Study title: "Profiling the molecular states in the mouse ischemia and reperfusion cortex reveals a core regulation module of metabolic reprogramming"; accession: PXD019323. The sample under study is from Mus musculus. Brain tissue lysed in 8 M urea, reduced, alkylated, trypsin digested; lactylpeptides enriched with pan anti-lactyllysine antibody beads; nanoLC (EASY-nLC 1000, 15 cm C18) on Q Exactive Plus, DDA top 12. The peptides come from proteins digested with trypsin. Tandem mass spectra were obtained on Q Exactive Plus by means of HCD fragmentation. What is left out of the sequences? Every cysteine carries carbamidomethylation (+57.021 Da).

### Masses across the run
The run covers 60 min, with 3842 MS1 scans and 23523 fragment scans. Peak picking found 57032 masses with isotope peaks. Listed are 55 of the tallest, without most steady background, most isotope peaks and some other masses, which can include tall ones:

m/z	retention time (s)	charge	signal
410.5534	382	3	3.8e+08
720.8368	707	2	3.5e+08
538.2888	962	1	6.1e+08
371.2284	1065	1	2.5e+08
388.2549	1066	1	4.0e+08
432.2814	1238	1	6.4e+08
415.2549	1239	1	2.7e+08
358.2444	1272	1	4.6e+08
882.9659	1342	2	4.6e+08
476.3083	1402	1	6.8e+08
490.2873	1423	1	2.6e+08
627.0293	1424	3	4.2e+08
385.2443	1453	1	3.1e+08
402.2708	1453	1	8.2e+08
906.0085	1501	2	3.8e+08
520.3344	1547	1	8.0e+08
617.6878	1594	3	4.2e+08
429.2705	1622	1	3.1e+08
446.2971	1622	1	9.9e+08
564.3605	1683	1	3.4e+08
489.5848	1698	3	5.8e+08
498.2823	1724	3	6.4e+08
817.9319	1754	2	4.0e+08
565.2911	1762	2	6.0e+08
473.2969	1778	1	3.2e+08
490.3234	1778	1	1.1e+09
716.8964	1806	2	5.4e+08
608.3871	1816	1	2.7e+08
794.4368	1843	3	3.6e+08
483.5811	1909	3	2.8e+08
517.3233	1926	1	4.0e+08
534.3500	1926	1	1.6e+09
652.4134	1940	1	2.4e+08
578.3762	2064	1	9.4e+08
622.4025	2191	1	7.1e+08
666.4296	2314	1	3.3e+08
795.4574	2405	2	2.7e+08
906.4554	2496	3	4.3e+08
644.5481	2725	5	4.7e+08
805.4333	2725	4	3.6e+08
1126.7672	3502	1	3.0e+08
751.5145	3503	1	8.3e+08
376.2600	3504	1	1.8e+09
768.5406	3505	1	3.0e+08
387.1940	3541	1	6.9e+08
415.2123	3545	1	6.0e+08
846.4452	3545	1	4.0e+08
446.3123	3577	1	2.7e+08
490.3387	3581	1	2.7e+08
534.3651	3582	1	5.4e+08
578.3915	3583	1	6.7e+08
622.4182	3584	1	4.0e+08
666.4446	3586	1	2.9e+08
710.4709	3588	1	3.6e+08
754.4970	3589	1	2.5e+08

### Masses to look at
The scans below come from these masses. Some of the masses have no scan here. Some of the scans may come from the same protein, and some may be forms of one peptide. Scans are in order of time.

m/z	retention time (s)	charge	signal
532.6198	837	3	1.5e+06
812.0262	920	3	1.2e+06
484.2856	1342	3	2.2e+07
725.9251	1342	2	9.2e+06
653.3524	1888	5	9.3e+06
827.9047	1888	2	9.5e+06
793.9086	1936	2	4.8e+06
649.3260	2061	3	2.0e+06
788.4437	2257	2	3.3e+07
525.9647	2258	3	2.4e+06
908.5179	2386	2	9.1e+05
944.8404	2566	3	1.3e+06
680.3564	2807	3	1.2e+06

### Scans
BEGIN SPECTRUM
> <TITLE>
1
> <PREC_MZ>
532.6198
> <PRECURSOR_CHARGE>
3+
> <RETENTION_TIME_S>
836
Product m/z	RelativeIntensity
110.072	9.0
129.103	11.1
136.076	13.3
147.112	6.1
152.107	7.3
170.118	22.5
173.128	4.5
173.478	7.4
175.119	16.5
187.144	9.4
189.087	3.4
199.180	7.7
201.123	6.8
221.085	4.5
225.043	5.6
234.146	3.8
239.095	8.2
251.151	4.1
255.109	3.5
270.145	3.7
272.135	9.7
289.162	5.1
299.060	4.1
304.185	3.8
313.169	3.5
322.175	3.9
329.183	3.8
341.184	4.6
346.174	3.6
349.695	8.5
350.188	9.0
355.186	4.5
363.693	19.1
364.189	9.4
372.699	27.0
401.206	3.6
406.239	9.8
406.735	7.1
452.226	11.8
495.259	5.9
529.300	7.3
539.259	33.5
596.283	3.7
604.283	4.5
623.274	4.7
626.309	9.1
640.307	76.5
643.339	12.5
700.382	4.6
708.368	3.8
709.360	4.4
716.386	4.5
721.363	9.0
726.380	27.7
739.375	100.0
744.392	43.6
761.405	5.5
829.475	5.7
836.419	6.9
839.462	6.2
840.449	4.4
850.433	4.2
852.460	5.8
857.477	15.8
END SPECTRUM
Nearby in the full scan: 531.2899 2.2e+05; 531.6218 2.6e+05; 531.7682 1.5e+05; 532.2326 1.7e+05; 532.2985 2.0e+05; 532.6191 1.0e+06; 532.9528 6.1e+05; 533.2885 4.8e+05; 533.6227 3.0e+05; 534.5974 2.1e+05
Interpretation: KGEK[+86.0368]NTIVTSYNR
ID confidence: 80%
Close rivals: K[+86.0368]GEKNTIVTSYNR, 10%
Same sequence; the site is what is uncertain.
Annotated peaks, taking the likeliest candidate: [(739.375, "y6"), (640.307, "y5"), (744.392, "b6"), (539.259, "y4"), (726.380, "b6-H2O"), (372.699, "b6++"), (363.693, "b6-H2O++"), (175.119, "y1"), (857.477, "b7"), (136.076, "immonium Y"), (643.339, "b5"), (452.226, "y3"), (272.135, "y2-NH3"), (364.189, "b6-NH3++"), (721.363, "y6-H2O"), (529.300, "b4"), (201.123, "internal-VT"), (839.462, "b7-H2O"), (852.460, "y7"), (829.475, "a7"), (289.162, "y2"), (173.128, "internal-VT-CO"), (840.449, "b7-NH3"), (322.175, "b5++"), (329.183, "internal-K[+86.0368]N"), (401.206, "internal-GEK[+86.0368]"), (313.169, "b5-H2O++"), (189.087, "internal-TS")]

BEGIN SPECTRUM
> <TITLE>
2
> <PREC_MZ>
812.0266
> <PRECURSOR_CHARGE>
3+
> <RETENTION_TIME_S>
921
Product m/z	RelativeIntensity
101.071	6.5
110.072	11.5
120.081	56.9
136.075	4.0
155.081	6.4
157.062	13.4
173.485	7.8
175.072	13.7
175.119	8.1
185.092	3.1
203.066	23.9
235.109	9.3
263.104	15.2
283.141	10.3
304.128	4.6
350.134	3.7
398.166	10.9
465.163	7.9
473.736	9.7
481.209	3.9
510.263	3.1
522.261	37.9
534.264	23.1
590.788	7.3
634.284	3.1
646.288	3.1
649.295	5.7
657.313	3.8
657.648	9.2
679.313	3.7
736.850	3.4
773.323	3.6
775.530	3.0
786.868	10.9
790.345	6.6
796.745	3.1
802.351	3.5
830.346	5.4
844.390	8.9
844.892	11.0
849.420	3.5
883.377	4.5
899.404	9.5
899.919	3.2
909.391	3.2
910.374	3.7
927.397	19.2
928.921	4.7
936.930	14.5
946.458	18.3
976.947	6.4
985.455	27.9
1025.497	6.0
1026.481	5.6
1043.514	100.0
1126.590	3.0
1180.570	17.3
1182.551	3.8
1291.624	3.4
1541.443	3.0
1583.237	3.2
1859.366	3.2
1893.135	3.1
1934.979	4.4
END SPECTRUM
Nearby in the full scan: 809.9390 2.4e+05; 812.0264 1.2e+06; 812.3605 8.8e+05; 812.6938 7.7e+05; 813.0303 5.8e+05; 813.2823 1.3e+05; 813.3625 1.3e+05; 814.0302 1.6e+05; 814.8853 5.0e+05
Interpretation: SDFDPGQDTYQHPPK[+72.0211]DSSGQR
ID confidence: 90%
Annotated peaks: [(1043.514, "y9"), (120.081, "immonium F"), (522.261, "y9++"), (985.455, "y17++"), (203.066, "b2"), (534.264, "y5"), (946.458, "y8"), (1180.570, "y10"), (263.104, "internal-DF"), (936.930, "y16++"), (175.072, "a2"), (110.072, "immonium H"), (844.892, "y14++ isotope"), (786.868, "y13++"), (398.166, "internal-DPGQ"), (283.141, "internal-PGQ"), (473.736, "y8++"), (899.404, "y15-H2O++"), (235.109, "internal-DF-CO"), (844.390, "y14++"), (175.119, "y1"), (465.163, "b4"), (590.788, "y10++"), (101.071, "immonium Q"), (155.081, "internal-PG"), (976.947, "y17-NH3++"), (1025.497, "y9-H2O"), (649.295, "y6"), (1026.481, "y9-NH3"), (136.075, "immonium Y"), (350.134, "b3")]

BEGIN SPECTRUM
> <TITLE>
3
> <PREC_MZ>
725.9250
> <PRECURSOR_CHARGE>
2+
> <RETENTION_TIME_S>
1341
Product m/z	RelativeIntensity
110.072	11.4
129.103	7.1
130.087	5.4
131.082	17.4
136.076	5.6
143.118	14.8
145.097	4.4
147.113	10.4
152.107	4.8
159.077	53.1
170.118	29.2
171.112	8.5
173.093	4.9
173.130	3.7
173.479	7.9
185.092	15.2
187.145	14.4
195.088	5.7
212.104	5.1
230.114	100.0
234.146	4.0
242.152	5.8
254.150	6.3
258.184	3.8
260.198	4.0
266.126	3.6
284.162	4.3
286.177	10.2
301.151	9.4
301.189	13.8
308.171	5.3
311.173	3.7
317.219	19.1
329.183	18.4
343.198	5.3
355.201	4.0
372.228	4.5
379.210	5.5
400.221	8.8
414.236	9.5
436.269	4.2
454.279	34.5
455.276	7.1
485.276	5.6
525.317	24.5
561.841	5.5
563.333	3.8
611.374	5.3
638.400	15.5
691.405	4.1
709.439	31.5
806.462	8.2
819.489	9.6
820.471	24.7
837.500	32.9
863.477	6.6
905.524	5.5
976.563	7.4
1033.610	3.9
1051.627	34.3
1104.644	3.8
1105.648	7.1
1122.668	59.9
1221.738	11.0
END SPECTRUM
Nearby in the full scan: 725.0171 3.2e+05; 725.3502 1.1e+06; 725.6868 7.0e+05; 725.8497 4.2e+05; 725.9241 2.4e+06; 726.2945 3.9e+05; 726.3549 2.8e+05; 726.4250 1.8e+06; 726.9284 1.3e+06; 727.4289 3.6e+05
Interpretation: SAAVAK[+86.0368]QALAHGLK
ID confidence: 90%
Annotated peaks: [(230.114, "b3"), (1122.668, "y10"), (159.077, "b2"), (454.279, "y4"), (1051.627, "y9"), (837.500, "y8"), (709.439, "y7"), (820.471, "y8-NH3"), (525.317, "y5"), (317.219, "y3"), (329.183, "b4"), (131.082, "a2"), (638.400, "y6"), (143.118, "internal-AV-CO"), (301.189, "a4"), (110.072, "immonium H"), (1221.738, "y11"), (147.113, "y1"), (286.177, "internal-AK[+86.0368]"), (414.236, "internal-AK[+86.0368]Q"), (400.221, "b5"), (171.112, "internal-AV"), (1105.648, "y10-NH3"), (129.103, "y1-H2O"), (242.152, "internal-AAV"), (195.088, "internal-HG"), (485.276, "internal-AK[+86.0368]QA"), (561.841, "y10++"), (379.210, "internal-LAHG"), (130.087, "y1-NH3"), (611.374, "y11++"), (343.198, "internal-K[+86.0368]Q"), (308.171, "internal-HGL"), (212.104, "b3-H2O"), (372.228, "a5"), (436.269, "y4-H2O"), (260.198, "y2"), (258.184, "internal-AK[+86.0368]-CO"), (311.173, "b4-H2O"), (266.126, "internal-AHG")]

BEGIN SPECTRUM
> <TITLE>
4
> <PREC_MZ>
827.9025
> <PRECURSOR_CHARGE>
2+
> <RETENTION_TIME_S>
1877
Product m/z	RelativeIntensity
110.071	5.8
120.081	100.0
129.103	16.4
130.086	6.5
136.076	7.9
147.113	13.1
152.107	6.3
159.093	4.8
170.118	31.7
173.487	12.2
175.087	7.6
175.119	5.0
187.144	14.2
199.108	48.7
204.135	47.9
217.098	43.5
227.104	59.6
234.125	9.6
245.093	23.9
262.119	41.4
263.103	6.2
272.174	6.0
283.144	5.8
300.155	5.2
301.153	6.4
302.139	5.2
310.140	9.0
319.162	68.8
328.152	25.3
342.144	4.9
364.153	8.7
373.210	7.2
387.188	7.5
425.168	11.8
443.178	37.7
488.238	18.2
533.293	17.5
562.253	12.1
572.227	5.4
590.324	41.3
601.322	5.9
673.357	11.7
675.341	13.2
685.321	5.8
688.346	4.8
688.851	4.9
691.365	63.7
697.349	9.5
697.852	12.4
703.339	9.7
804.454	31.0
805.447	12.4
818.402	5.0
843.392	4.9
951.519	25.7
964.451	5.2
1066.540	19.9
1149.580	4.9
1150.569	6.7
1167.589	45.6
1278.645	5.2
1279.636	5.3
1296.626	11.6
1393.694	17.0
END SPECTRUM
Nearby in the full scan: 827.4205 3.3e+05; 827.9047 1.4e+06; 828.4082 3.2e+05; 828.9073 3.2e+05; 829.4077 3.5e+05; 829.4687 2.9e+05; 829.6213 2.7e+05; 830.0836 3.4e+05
Interpretation: FNPETDFLTGK[+86.0368]DGK
ID confidence: 90%
Annotated peaks: [(120.081, "immonium F"), (319.162, "y3"), (691.365, "y6"), (227.104, "internal-PE"), (199.108, "internal-PE-CO"), (204.135, "y2"), (1167.589, "y10"), (262.119, "b2"), (590.324, "y5"), (443.178, "internal-PETD"), (804.454, "y7"), (951.519, "y8"), (328.152, "internal-PET"), (245.093, "b2-NH3"), (1066.540, "y9"), (488.238, "internal-TGK[+86.0368]D"), (533.293, "y4"), (1393.694, "y12"), (129.103, "y1-H2O"), (147.113, "y1"), (697.852, "y12++ isotope"), (673.357, "y6-H2O"), (1296.626, "y11"), (234.125, "a2"), (697.349, "y12++"), (310.140, "internal-PET-H2O"), (364.153, "internal-TDF"), (387.188, "internal-GK[+86.0368]D"), (373.210, "internal-TGK[+86.0368]"), (1150.569, "y10-NH3"), (130.086, "y1-NH3"), (301.153, "y3-H2O"), (263.103, "internal-DF"), (572.227, "b5-NH3"), (1278.645, "y11-H2O"), (302.139, "y3-NH3"), (964.451, "b8"), (342.144, "b3-NH3"), (688.851, "y12-H2O++ isotope"), (1149.580, "y10-H2O"), (688.346, "y12-H2O++")]

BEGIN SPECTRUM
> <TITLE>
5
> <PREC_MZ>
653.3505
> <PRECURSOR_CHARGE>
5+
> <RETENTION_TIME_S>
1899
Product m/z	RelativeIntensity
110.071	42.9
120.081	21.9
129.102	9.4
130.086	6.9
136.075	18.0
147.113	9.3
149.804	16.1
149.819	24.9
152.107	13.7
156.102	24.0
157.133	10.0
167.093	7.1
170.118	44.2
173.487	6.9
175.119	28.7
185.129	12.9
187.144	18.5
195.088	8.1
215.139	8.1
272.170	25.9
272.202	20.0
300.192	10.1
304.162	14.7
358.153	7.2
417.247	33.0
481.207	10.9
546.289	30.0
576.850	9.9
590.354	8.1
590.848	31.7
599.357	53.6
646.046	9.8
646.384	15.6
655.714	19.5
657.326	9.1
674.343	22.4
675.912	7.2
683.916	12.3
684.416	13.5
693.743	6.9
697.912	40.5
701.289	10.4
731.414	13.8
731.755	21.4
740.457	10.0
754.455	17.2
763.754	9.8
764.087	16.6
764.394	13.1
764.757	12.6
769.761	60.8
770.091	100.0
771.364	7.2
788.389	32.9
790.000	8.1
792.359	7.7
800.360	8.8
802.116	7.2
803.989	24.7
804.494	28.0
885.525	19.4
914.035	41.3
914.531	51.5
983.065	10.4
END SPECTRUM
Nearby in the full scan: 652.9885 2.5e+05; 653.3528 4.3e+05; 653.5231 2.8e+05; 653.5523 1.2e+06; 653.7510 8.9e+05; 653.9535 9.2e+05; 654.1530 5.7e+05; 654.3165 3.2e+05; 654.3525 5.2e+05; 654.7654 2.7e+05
Interpretation: RLNRPLTLSEK[+86.0368]IVYGHLDDPANQEIER
ID confidence: 80%
Annotated peaks: [(770.091, "b19+++ isotope"), (769.761, "b19+++"), (914.531, "b15++ isotope"), (110.071, "immonium H"), (914.035, "b15++"), (697.912, "b11++"), (417.247, "y3"), (788.389, "y6"), (590.848, "b10++"), (546.289, "y4"), (175.119, "y1"), (804.494, "b13++ isotope"), (803.989, "b13++"), (674.343, "y5"), (885.525, "b14++"), (136.075, "immonium Y"), (754.455, "b12++"), (304.162, "y2"), (731.414, "b18+++"), (481.207, "internal-HLDD"), (657.326, "y5-NH3"), (590.354, "internal-K[+86.0368]IVY"), (771.364, "y6-NH3"), (358.153, "internal-YGH"), (802.116, "b20+++")]

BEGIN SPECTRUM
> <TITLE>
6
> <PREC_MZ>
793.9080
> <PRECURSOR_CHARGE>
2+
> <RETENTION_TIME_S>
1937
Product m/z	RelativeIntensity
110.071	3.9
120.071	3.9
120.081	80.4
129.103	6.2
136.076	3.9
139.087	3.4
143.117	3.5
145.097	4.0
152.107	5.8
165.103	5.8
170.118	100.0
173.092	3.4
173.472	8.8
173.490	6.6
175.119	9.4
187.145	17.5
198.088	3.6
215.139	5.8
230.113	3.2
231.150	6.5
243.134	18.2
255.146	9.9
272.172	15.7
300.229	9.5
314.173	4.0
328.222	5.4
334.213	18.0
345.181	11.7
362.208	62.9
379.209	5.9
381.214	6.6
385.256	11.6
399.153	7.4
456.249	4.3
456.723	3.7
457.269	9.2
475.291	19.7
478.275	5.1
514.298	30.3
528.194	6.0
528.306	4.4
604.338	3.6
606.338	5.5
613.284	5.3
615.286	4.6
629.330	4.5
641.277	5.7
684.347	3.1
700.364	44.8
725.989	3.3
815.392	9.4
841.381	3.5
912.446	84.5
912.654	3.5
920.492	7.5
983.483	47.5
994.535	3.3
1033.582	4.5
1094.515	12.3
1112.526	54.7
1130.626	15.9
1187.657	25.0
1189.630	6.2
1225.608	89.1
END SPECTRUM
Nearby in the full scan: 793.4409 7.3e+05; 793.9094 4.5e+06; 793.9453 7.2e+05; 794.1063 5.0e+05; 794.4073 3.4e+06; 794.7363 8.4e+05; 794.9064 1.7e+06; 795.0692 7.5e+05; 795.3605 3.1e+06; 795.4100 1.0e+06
Interpretation: FK[+86.0368]LEAPDADELPR
ID confidence: 90%
Annotated peaks: [(1225.608, "y11"), (912.446, "y8"), (120.081, "immonium F"), (362.208, "b2"), (1112.526, "y10"), (983.483, "y9"), (700.364, "y6"), (514.298, "y4"), (475.291, "b3"), (243.134, "internal-LE"), (334.213, "a2"), (272.172, "y2"), (1094.515, "y10-H2O"), (345.181, "b2-NH3"), (385.256, "y3"), (255.146, "y2-NH3"), (300.229, "internal-K[+86.0368]L-CO"), (175.119, "y1"), (815.392, "y7"), (457.269, "internal-K[+86.0368]LE"), (399.153, "internal-PDAD"), (528.194, "internal-PDADE"), (215.139, "internal-LE-CO"), (641.277, "internal-PDADEL"), (328.222, "internal-K[+86.0368]L"), (629.330, "y5"), (528.306, "internal-K[+86.0368]LEA"), (314.173, "internal-LEA"), (456.723, "y8++"), (604.338, "b4")]

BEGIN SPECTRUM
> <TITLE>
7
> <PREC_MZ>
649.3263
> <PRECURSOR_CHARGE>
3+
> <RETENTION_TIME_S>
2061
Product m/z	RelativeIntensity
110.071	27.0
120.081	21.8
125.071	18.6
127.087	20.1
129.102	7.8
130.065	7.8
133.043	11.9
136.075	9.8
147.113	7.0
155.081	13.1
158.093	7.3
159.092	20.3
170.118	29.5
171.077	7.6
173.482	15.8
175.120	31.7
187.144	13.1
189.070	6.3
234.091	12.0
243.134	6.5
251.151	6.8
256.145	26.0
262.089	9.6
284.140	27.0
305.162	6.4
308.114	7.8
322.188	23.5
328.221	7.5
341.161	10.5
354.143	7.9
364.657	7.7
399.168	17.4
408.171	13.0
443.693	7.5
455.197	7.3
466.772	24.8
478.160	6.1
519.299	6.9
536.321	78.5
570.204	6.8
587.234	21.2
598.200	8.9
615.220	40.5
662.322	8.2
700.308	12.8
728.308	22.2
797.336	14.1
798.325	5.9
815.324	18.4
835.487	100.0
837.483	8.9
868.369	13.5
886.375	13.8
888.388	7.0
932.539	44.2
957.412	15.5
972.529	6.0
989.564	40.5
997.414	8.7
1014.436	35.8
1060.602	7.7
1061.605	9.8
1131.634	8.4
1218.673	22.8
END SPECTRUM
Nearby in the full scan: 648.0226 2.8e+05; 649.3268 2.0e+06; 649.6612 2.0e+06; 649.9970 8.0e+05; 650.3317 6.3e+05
Interpretation: CTTDHISAAGPWLK[+86.0368]FR
ID confidence: 90%
Annotated peaks: [(835.487, "y5"), (536.321, "y3"), (932.539, "y6"), (989.564, "y7"), (615.220, "b5"), (1014.436, "b10"), (175.120, "y1"), (110.071, "immonium H"), (284.140, "internal-PW"), (256.145, "internal-PW-CO"), (466.772, "y6++"), (322.188, "y2"), (1218.673, "y10"), (728.308, "b6"), (120.081, "immonium F"), (159.092, "immonium W"), (127.087, "internal-GP-CO"), (815.324, "b7"), (399.168, "b7-H2O++"), (957.412, "b9"), (797.336, "b7-H2O"), (886.375, "b8"), (868.369, "b8-H2O"), (155.081, "internal-GP"), (408.171, "b7++"), (700.308, "a6"), (234.091, "a2"), (133.043, "a1"), (341.161, "internal-GPW"), (1061.605, "y8 isotope"), (262.089, "b2"), (1131.634, "y9"), (354.143, "internal-TDH"), (308.114, "b5++"), (1060.602, "y8"), (364.657, "b6++"), (443.693, "b8++"), (158.093, "y1-NH3"), (519.299, "y3-NH3"), (251.151, "internal-HI"), (305.162, "y2-NH3"), (478.160, "b4"), (972.529, "y7-NH3")]

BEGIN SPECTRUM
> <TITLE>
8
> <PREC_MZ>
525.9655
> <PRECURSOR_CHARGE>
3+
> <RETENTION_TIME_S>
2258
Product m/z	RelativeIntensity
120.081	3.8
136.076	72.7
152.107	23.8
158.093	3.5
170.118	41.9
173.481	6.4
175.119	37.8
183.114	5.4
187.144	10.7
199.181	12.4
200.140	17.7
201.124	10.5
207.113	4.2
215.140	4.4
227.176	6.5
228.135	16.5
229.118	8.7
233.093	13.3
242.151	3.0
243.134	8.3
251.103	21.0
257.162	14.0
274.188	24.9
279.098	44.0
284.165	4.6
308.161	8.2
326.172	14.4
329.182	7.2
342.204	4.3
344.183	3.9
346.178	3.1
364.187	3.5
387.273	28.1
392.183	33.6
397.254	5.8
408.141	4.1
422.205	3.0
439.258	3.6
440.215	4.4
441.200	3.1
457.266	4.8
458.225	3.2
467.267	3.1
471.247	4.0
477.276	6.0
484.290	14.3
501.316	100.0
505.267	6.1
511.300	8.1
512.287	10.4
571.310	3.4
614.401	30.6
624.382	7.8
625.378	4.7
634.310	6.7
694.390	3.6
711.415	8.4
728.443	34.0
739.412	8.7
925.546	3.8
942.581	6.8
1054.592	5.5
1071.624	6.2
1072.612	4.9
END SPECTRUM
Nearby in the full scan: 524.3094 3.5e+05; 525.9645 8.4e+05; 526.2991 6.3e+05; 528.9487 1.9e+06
Interpretation: YDLLEK[+86.0368]NINIVR
ID confidence: 90%
Annotated peaks: [(501.316, "y4"), (136.076, "immonium Y"), (279.098, "b2"), (175.119, "y1"), (728.443, "y6"), (392.183, "b3"), (614.401, "y5"), (387.273, "y3"), (274.188, "y2"), (251.103, "a2"), (200.140, "internal-NI-CO"), (228.135, "internal-NI"), (326.172, "internal-EK[+86.0368]-H2O"), (484.290, "y4-NH3"), (257.162, "y2-NH3"), (199.181, "internal-LL-CO"), (201.124, "internal-DL-CO"), (229.118, "internal-DL"), (711.415, "y6-NH3"), (243.134, "internal-LE"), (329.182, "internal-K[+86.0368]N"), (942.581, "y7"), (634.310, "b5"), (227.176, "internal-LL"), (1071.624, "y8"), (505.267, "b4"), (477.276, "a4"), (1054.592, "y8-NH3"), (457.266, "internal-LEK[+86.0368]"), (215.140, "internal-LE-CO"), (440.215, "internal-EK[+86.0368]N-H2O"), (342.204, "internal-DLL"), (471.247, "internal-DLLE"), (344.183, "internal-EK[+86.0368]"), (925.546, "y7-NH3"), (439.258, "internal-LEK[+86.0368]-H2O"), (364.187, "a3"), (158.093, "y1-NH3"), (571.310, "internal-LEK[+86.0368]N"), (458.225, "internal-EK[+86.0368]N")]

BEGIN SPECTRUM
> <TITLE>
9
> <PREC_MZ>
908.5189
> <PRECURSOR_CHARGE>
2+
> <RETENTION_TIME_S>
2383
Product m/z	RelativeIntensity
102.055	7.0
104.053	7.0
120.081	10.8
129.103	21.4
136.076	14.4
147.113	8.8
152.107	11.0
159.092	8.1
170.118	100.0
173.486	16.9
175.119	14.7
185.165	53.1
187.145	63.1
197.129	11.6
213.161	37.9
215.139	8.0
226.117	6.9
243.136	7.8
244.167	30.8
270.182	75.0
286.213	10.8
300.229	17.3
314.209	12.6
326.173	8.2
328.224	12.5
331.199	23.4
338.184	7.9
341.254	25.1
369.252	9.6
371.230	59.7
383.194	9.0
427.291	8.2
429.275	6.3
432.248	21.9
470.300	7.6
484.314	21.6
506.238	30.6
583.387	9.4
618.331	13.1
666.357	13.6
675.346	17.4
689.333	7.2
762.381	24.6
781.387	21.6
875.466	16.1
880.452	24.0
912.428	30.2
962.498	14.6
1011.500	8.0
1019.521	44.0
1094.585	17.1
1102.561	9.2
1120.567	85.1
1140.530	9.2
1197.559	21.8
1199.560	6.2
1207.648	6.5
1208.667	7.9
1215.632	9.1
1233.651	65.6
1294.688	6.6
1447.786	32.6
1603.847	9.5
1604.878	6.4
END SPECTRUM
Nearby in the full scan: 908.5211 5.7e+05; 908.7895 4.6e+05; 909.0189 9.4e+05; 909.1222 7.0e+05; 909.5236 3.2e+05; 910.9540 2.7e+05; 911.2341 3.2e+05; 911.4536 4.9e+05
Interpretation: VIGVK[+86.0368]LTGSLSGWTSPK
ID confidence: 90%
Annotated peaks: [(1120.567, "y11"), (270.182, "b3"), (1233.651, "y12"), (187.145, "internal-LT-CO"), (371.230, "internal-GVK[+86.0368]"), (185.165, "a2"), (1019.521, "y10"), (213.161, "b2"), (1447.786, "y13"), (244.167, "y2"), (341.254, "a4"), (762.381, "y7"), (331.199, "y3"), (432.248, "y4"), (484.314, "internal-IGVK[+86.0368]"), (129.103, "y1-H2O"), (675.346, "y6"), (300.229, "internal-K[+86.0368]L-CO"), (875.466, "y8"), (962.498, "y9"), (618.331, "y5"), (314.209, "internal-VK[+86.0368]"), (328.224, "internal-K[+86.0368]L"), (197.129, "internal-LT-H2O"), (286.213, "internal-VK[+86.0368]-CO"), (369.252, "b4"), (583.387, "b5"), (1102.561, "y11-H2O"), (1215.632, "y12-H2O"), (147.113, "y1"), (427.291, "internal-VK[+86.0368]L"), (159.092, "immonium W"), (215.139, "internal-LT"), (429.275, "internal-K[+86.0368]LT")]

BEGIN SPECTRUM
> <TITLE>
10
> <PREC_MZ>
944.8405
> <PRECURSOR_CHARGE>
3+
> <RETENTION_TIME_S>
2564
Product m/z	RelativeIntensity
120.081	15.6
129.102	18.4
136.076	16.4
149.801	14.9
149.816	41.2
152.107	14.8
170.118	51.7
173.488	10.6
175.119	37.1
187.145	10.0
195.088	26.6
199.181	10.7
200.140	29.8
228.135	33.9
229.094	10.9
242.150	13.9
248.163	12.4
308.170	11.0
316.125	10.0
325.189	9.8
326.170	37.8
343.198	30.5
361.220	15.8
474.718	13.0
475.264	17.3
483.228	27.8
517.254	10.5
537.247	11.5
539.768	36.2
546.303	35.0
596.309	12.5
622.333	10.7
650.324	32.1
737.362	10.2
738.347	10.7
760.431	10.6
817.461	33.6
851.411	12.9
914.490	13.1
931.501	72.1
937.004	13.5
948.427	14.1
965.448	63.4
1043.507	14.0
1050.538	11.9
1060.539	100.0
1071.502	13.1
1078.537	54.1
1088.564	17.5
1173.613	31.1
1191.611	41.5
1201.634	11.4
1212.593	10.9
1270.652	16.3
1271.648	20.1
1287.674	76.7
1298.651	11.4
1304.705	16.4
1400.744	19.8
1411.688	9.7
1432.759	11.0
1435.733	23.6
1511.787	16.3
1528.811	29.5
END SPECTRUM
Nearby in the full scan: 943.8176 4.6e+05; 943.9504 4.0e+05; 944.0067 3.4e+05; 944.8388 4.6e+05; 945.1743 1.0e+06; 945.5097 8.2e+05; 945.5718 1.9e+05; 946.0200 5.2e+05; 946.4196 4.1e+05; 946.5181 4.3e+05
Interpretation: GHLDNISNNLLIGAINIENGK[+86.0368]ANSVR
ID confidence: 90%
Annotated peaks: [(1060.539, "y9"), (1287.674, "y11"), (931.501, "y8"), (965.448, "b9"), (1078.537, "b10"), (1191.611, "b11"), (175.119, "y1"), (539.768, "b10++"), (546.303, "y5"), (228.135, "internal-NI"), (817.461, "y7"), (650.324, "b6"), (1173.613, "y10"), (343.198, "internal-GK[+86.0368]A"), (200.140, "internal-NI-CO"), (1528.811, "y14"), (483.228, "b9++"), (195.088, "b2"), (1271.648, "b24-NH3++"), (1400.744, "y12"), (475.264, "y4"), (1304.705, "b12"), (1511.787, "y14-NH3"), (1270.652, "y11-NH3"), (361.220, "y3"), (948.427, "b9-NH3"), (1043.507, "y9-NH3"), (242.150, "internal-IGA"), (474.718, "b9-NH3++"), (851.411, "b8"), (596.309, "b11++"), (1050.538, "a10"), (537.247, "b5"), (1432.759, "b14"), (308.170, "b3"), (229.094, "internal-NN"), (622.333, "a6"), (760.431, "y6"), (737.362, "b7"), (316.125, "internal-SNN")]

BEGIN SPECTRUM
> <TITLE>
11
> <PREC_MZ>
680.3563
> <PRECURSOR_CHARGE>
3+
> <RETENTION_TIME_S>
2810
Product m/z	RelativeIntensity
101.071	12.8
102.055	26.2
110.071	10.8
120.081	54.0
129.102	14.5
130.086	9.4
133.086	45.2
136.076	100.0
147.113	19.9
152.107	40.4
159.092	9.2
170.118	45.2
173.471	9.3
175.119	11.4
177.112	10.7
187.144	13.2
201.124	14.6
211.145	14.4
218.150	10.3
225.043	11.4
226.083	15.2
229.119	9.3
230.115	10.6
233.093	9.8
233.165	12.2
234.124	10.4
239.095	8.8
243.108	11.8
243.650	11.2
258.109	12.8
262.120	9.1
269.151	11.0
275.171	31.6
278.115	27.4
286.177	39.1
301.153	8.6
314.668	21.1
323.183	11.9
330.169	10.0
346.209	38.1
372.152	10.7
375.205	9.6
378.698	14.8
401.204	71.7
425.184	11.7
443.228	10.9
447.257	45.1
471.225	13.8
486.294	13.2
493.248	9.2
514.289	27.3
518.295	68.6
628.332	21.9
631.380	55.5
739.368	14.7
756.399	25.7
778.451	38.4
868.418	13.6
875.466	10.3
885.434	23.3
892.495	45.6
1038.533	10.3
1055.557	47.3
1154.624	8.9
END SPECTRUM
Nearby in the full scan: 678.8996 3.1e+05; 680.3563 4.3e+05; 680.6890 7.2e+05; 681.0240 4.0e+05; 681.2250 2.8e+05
Interpretation: AK[+86.0368]DINQEVYNFLATAGAK
ID confidence: 90%
Annotated peaks: [(136.076, "immonium Y"), (401.204, "b3"), (518.295, "y6"), (631.380, "y7"), (120.081, "immonium F"), (1055.557, "y10"), (892.495, "y9"), (447.257, "y5"), (286.177, "b2"), (778.451, "y8"), (346.209, "y4"), (275.171, "y3"), (278.115, "internal-YN"), (514.289, "b4"), (102.055, "immonium E"), (885.434, "b7"), (628.332, "b5"), (314.668, "b5++"), (147.113, "y1"), (378.698, "b6++"), (739.368, "b6-NH3"), (201.124, "y2-NH3"), (129.102, "y1-H2O"), (471.225, "internal-DINQ"), (486.294, "a4"), (258.109, "internal-QE"), (101.071, "immonium Q"), (243.108, "internal-NQ"), (425.184, "internal-YNF"), (269.151, "b2-NH3"), (372.152, "internal-NQE"), (230.115, "internal-TAG"), (234.124, "internal-NF-CO"), (1038.533, "y10-NH3"), (218.150, "y2"), (875.466, "y9-NH3"), (330.169, "internal-K[+86.0368]D"), (375.205, "internal-NFL"), (130.086, "y1-NH3"), (229.119, "internal-DI"), (262.120, "internal-NF"), (1154.624, "y11"), (301.153, "internal-ATAG")]

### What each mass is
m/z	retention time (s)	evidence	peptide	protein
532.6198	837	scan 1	KGEK[+86.0368]NTIVTSYNR (site uncertain)	Aco2
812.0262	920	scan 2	SDFDPGQDTYQHPPK[+72.0211]DSSGQR	Aco2
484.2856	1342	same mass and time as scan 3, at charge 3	SAAVAK[+86.0368]QALAHGLK	Aco2
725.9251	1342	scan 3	SAAVAK[+86.0368]QALAHGLK	Aco2
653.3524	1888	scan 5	RLNRPLTLSEK[+86.0368]IVYGHLDDPANQEIER (uncertain)	Aco2, if the peptide is right
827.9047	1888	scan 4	FNPETDFLTGK[+86.0368]DGK	Aco2
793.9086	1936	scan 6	FK[+86.0368]LEAPDADELPR	Aco2
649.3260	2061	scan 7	CTTDHISAAGPWLK[+86.0368]FR	Aco2
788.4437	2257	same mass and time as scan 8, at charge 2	YDLLEK[+86.0368]NINIVR	Aco2
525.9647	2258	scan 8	YDLLEK[+86.0368]NINIVR	Aco2
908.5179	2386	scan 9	VIGVK[+86.0368]LTGSLSGWTSPK	Aco2
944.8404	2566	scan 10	GHLDNISNNLLIGAINIENGK[+86.0368]ANSVR	Aco2
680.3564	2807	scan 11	AK[+86.0368]DINQEVYNFLATAGAK	Aco2

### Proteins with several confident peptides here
- Scans 1, 2, 3, 4, 6, 7, 8, 9, 10 and 11: 10 peptides of Aconitate hydratase, mitochondrial (Aco2, Q99KI0). These scans cover residues 45-56, 143-160, 229-245, 396-409, 462-474, 507-520, 522-555 and 592-633 of its 780 residues. Scan 5 may belong here too.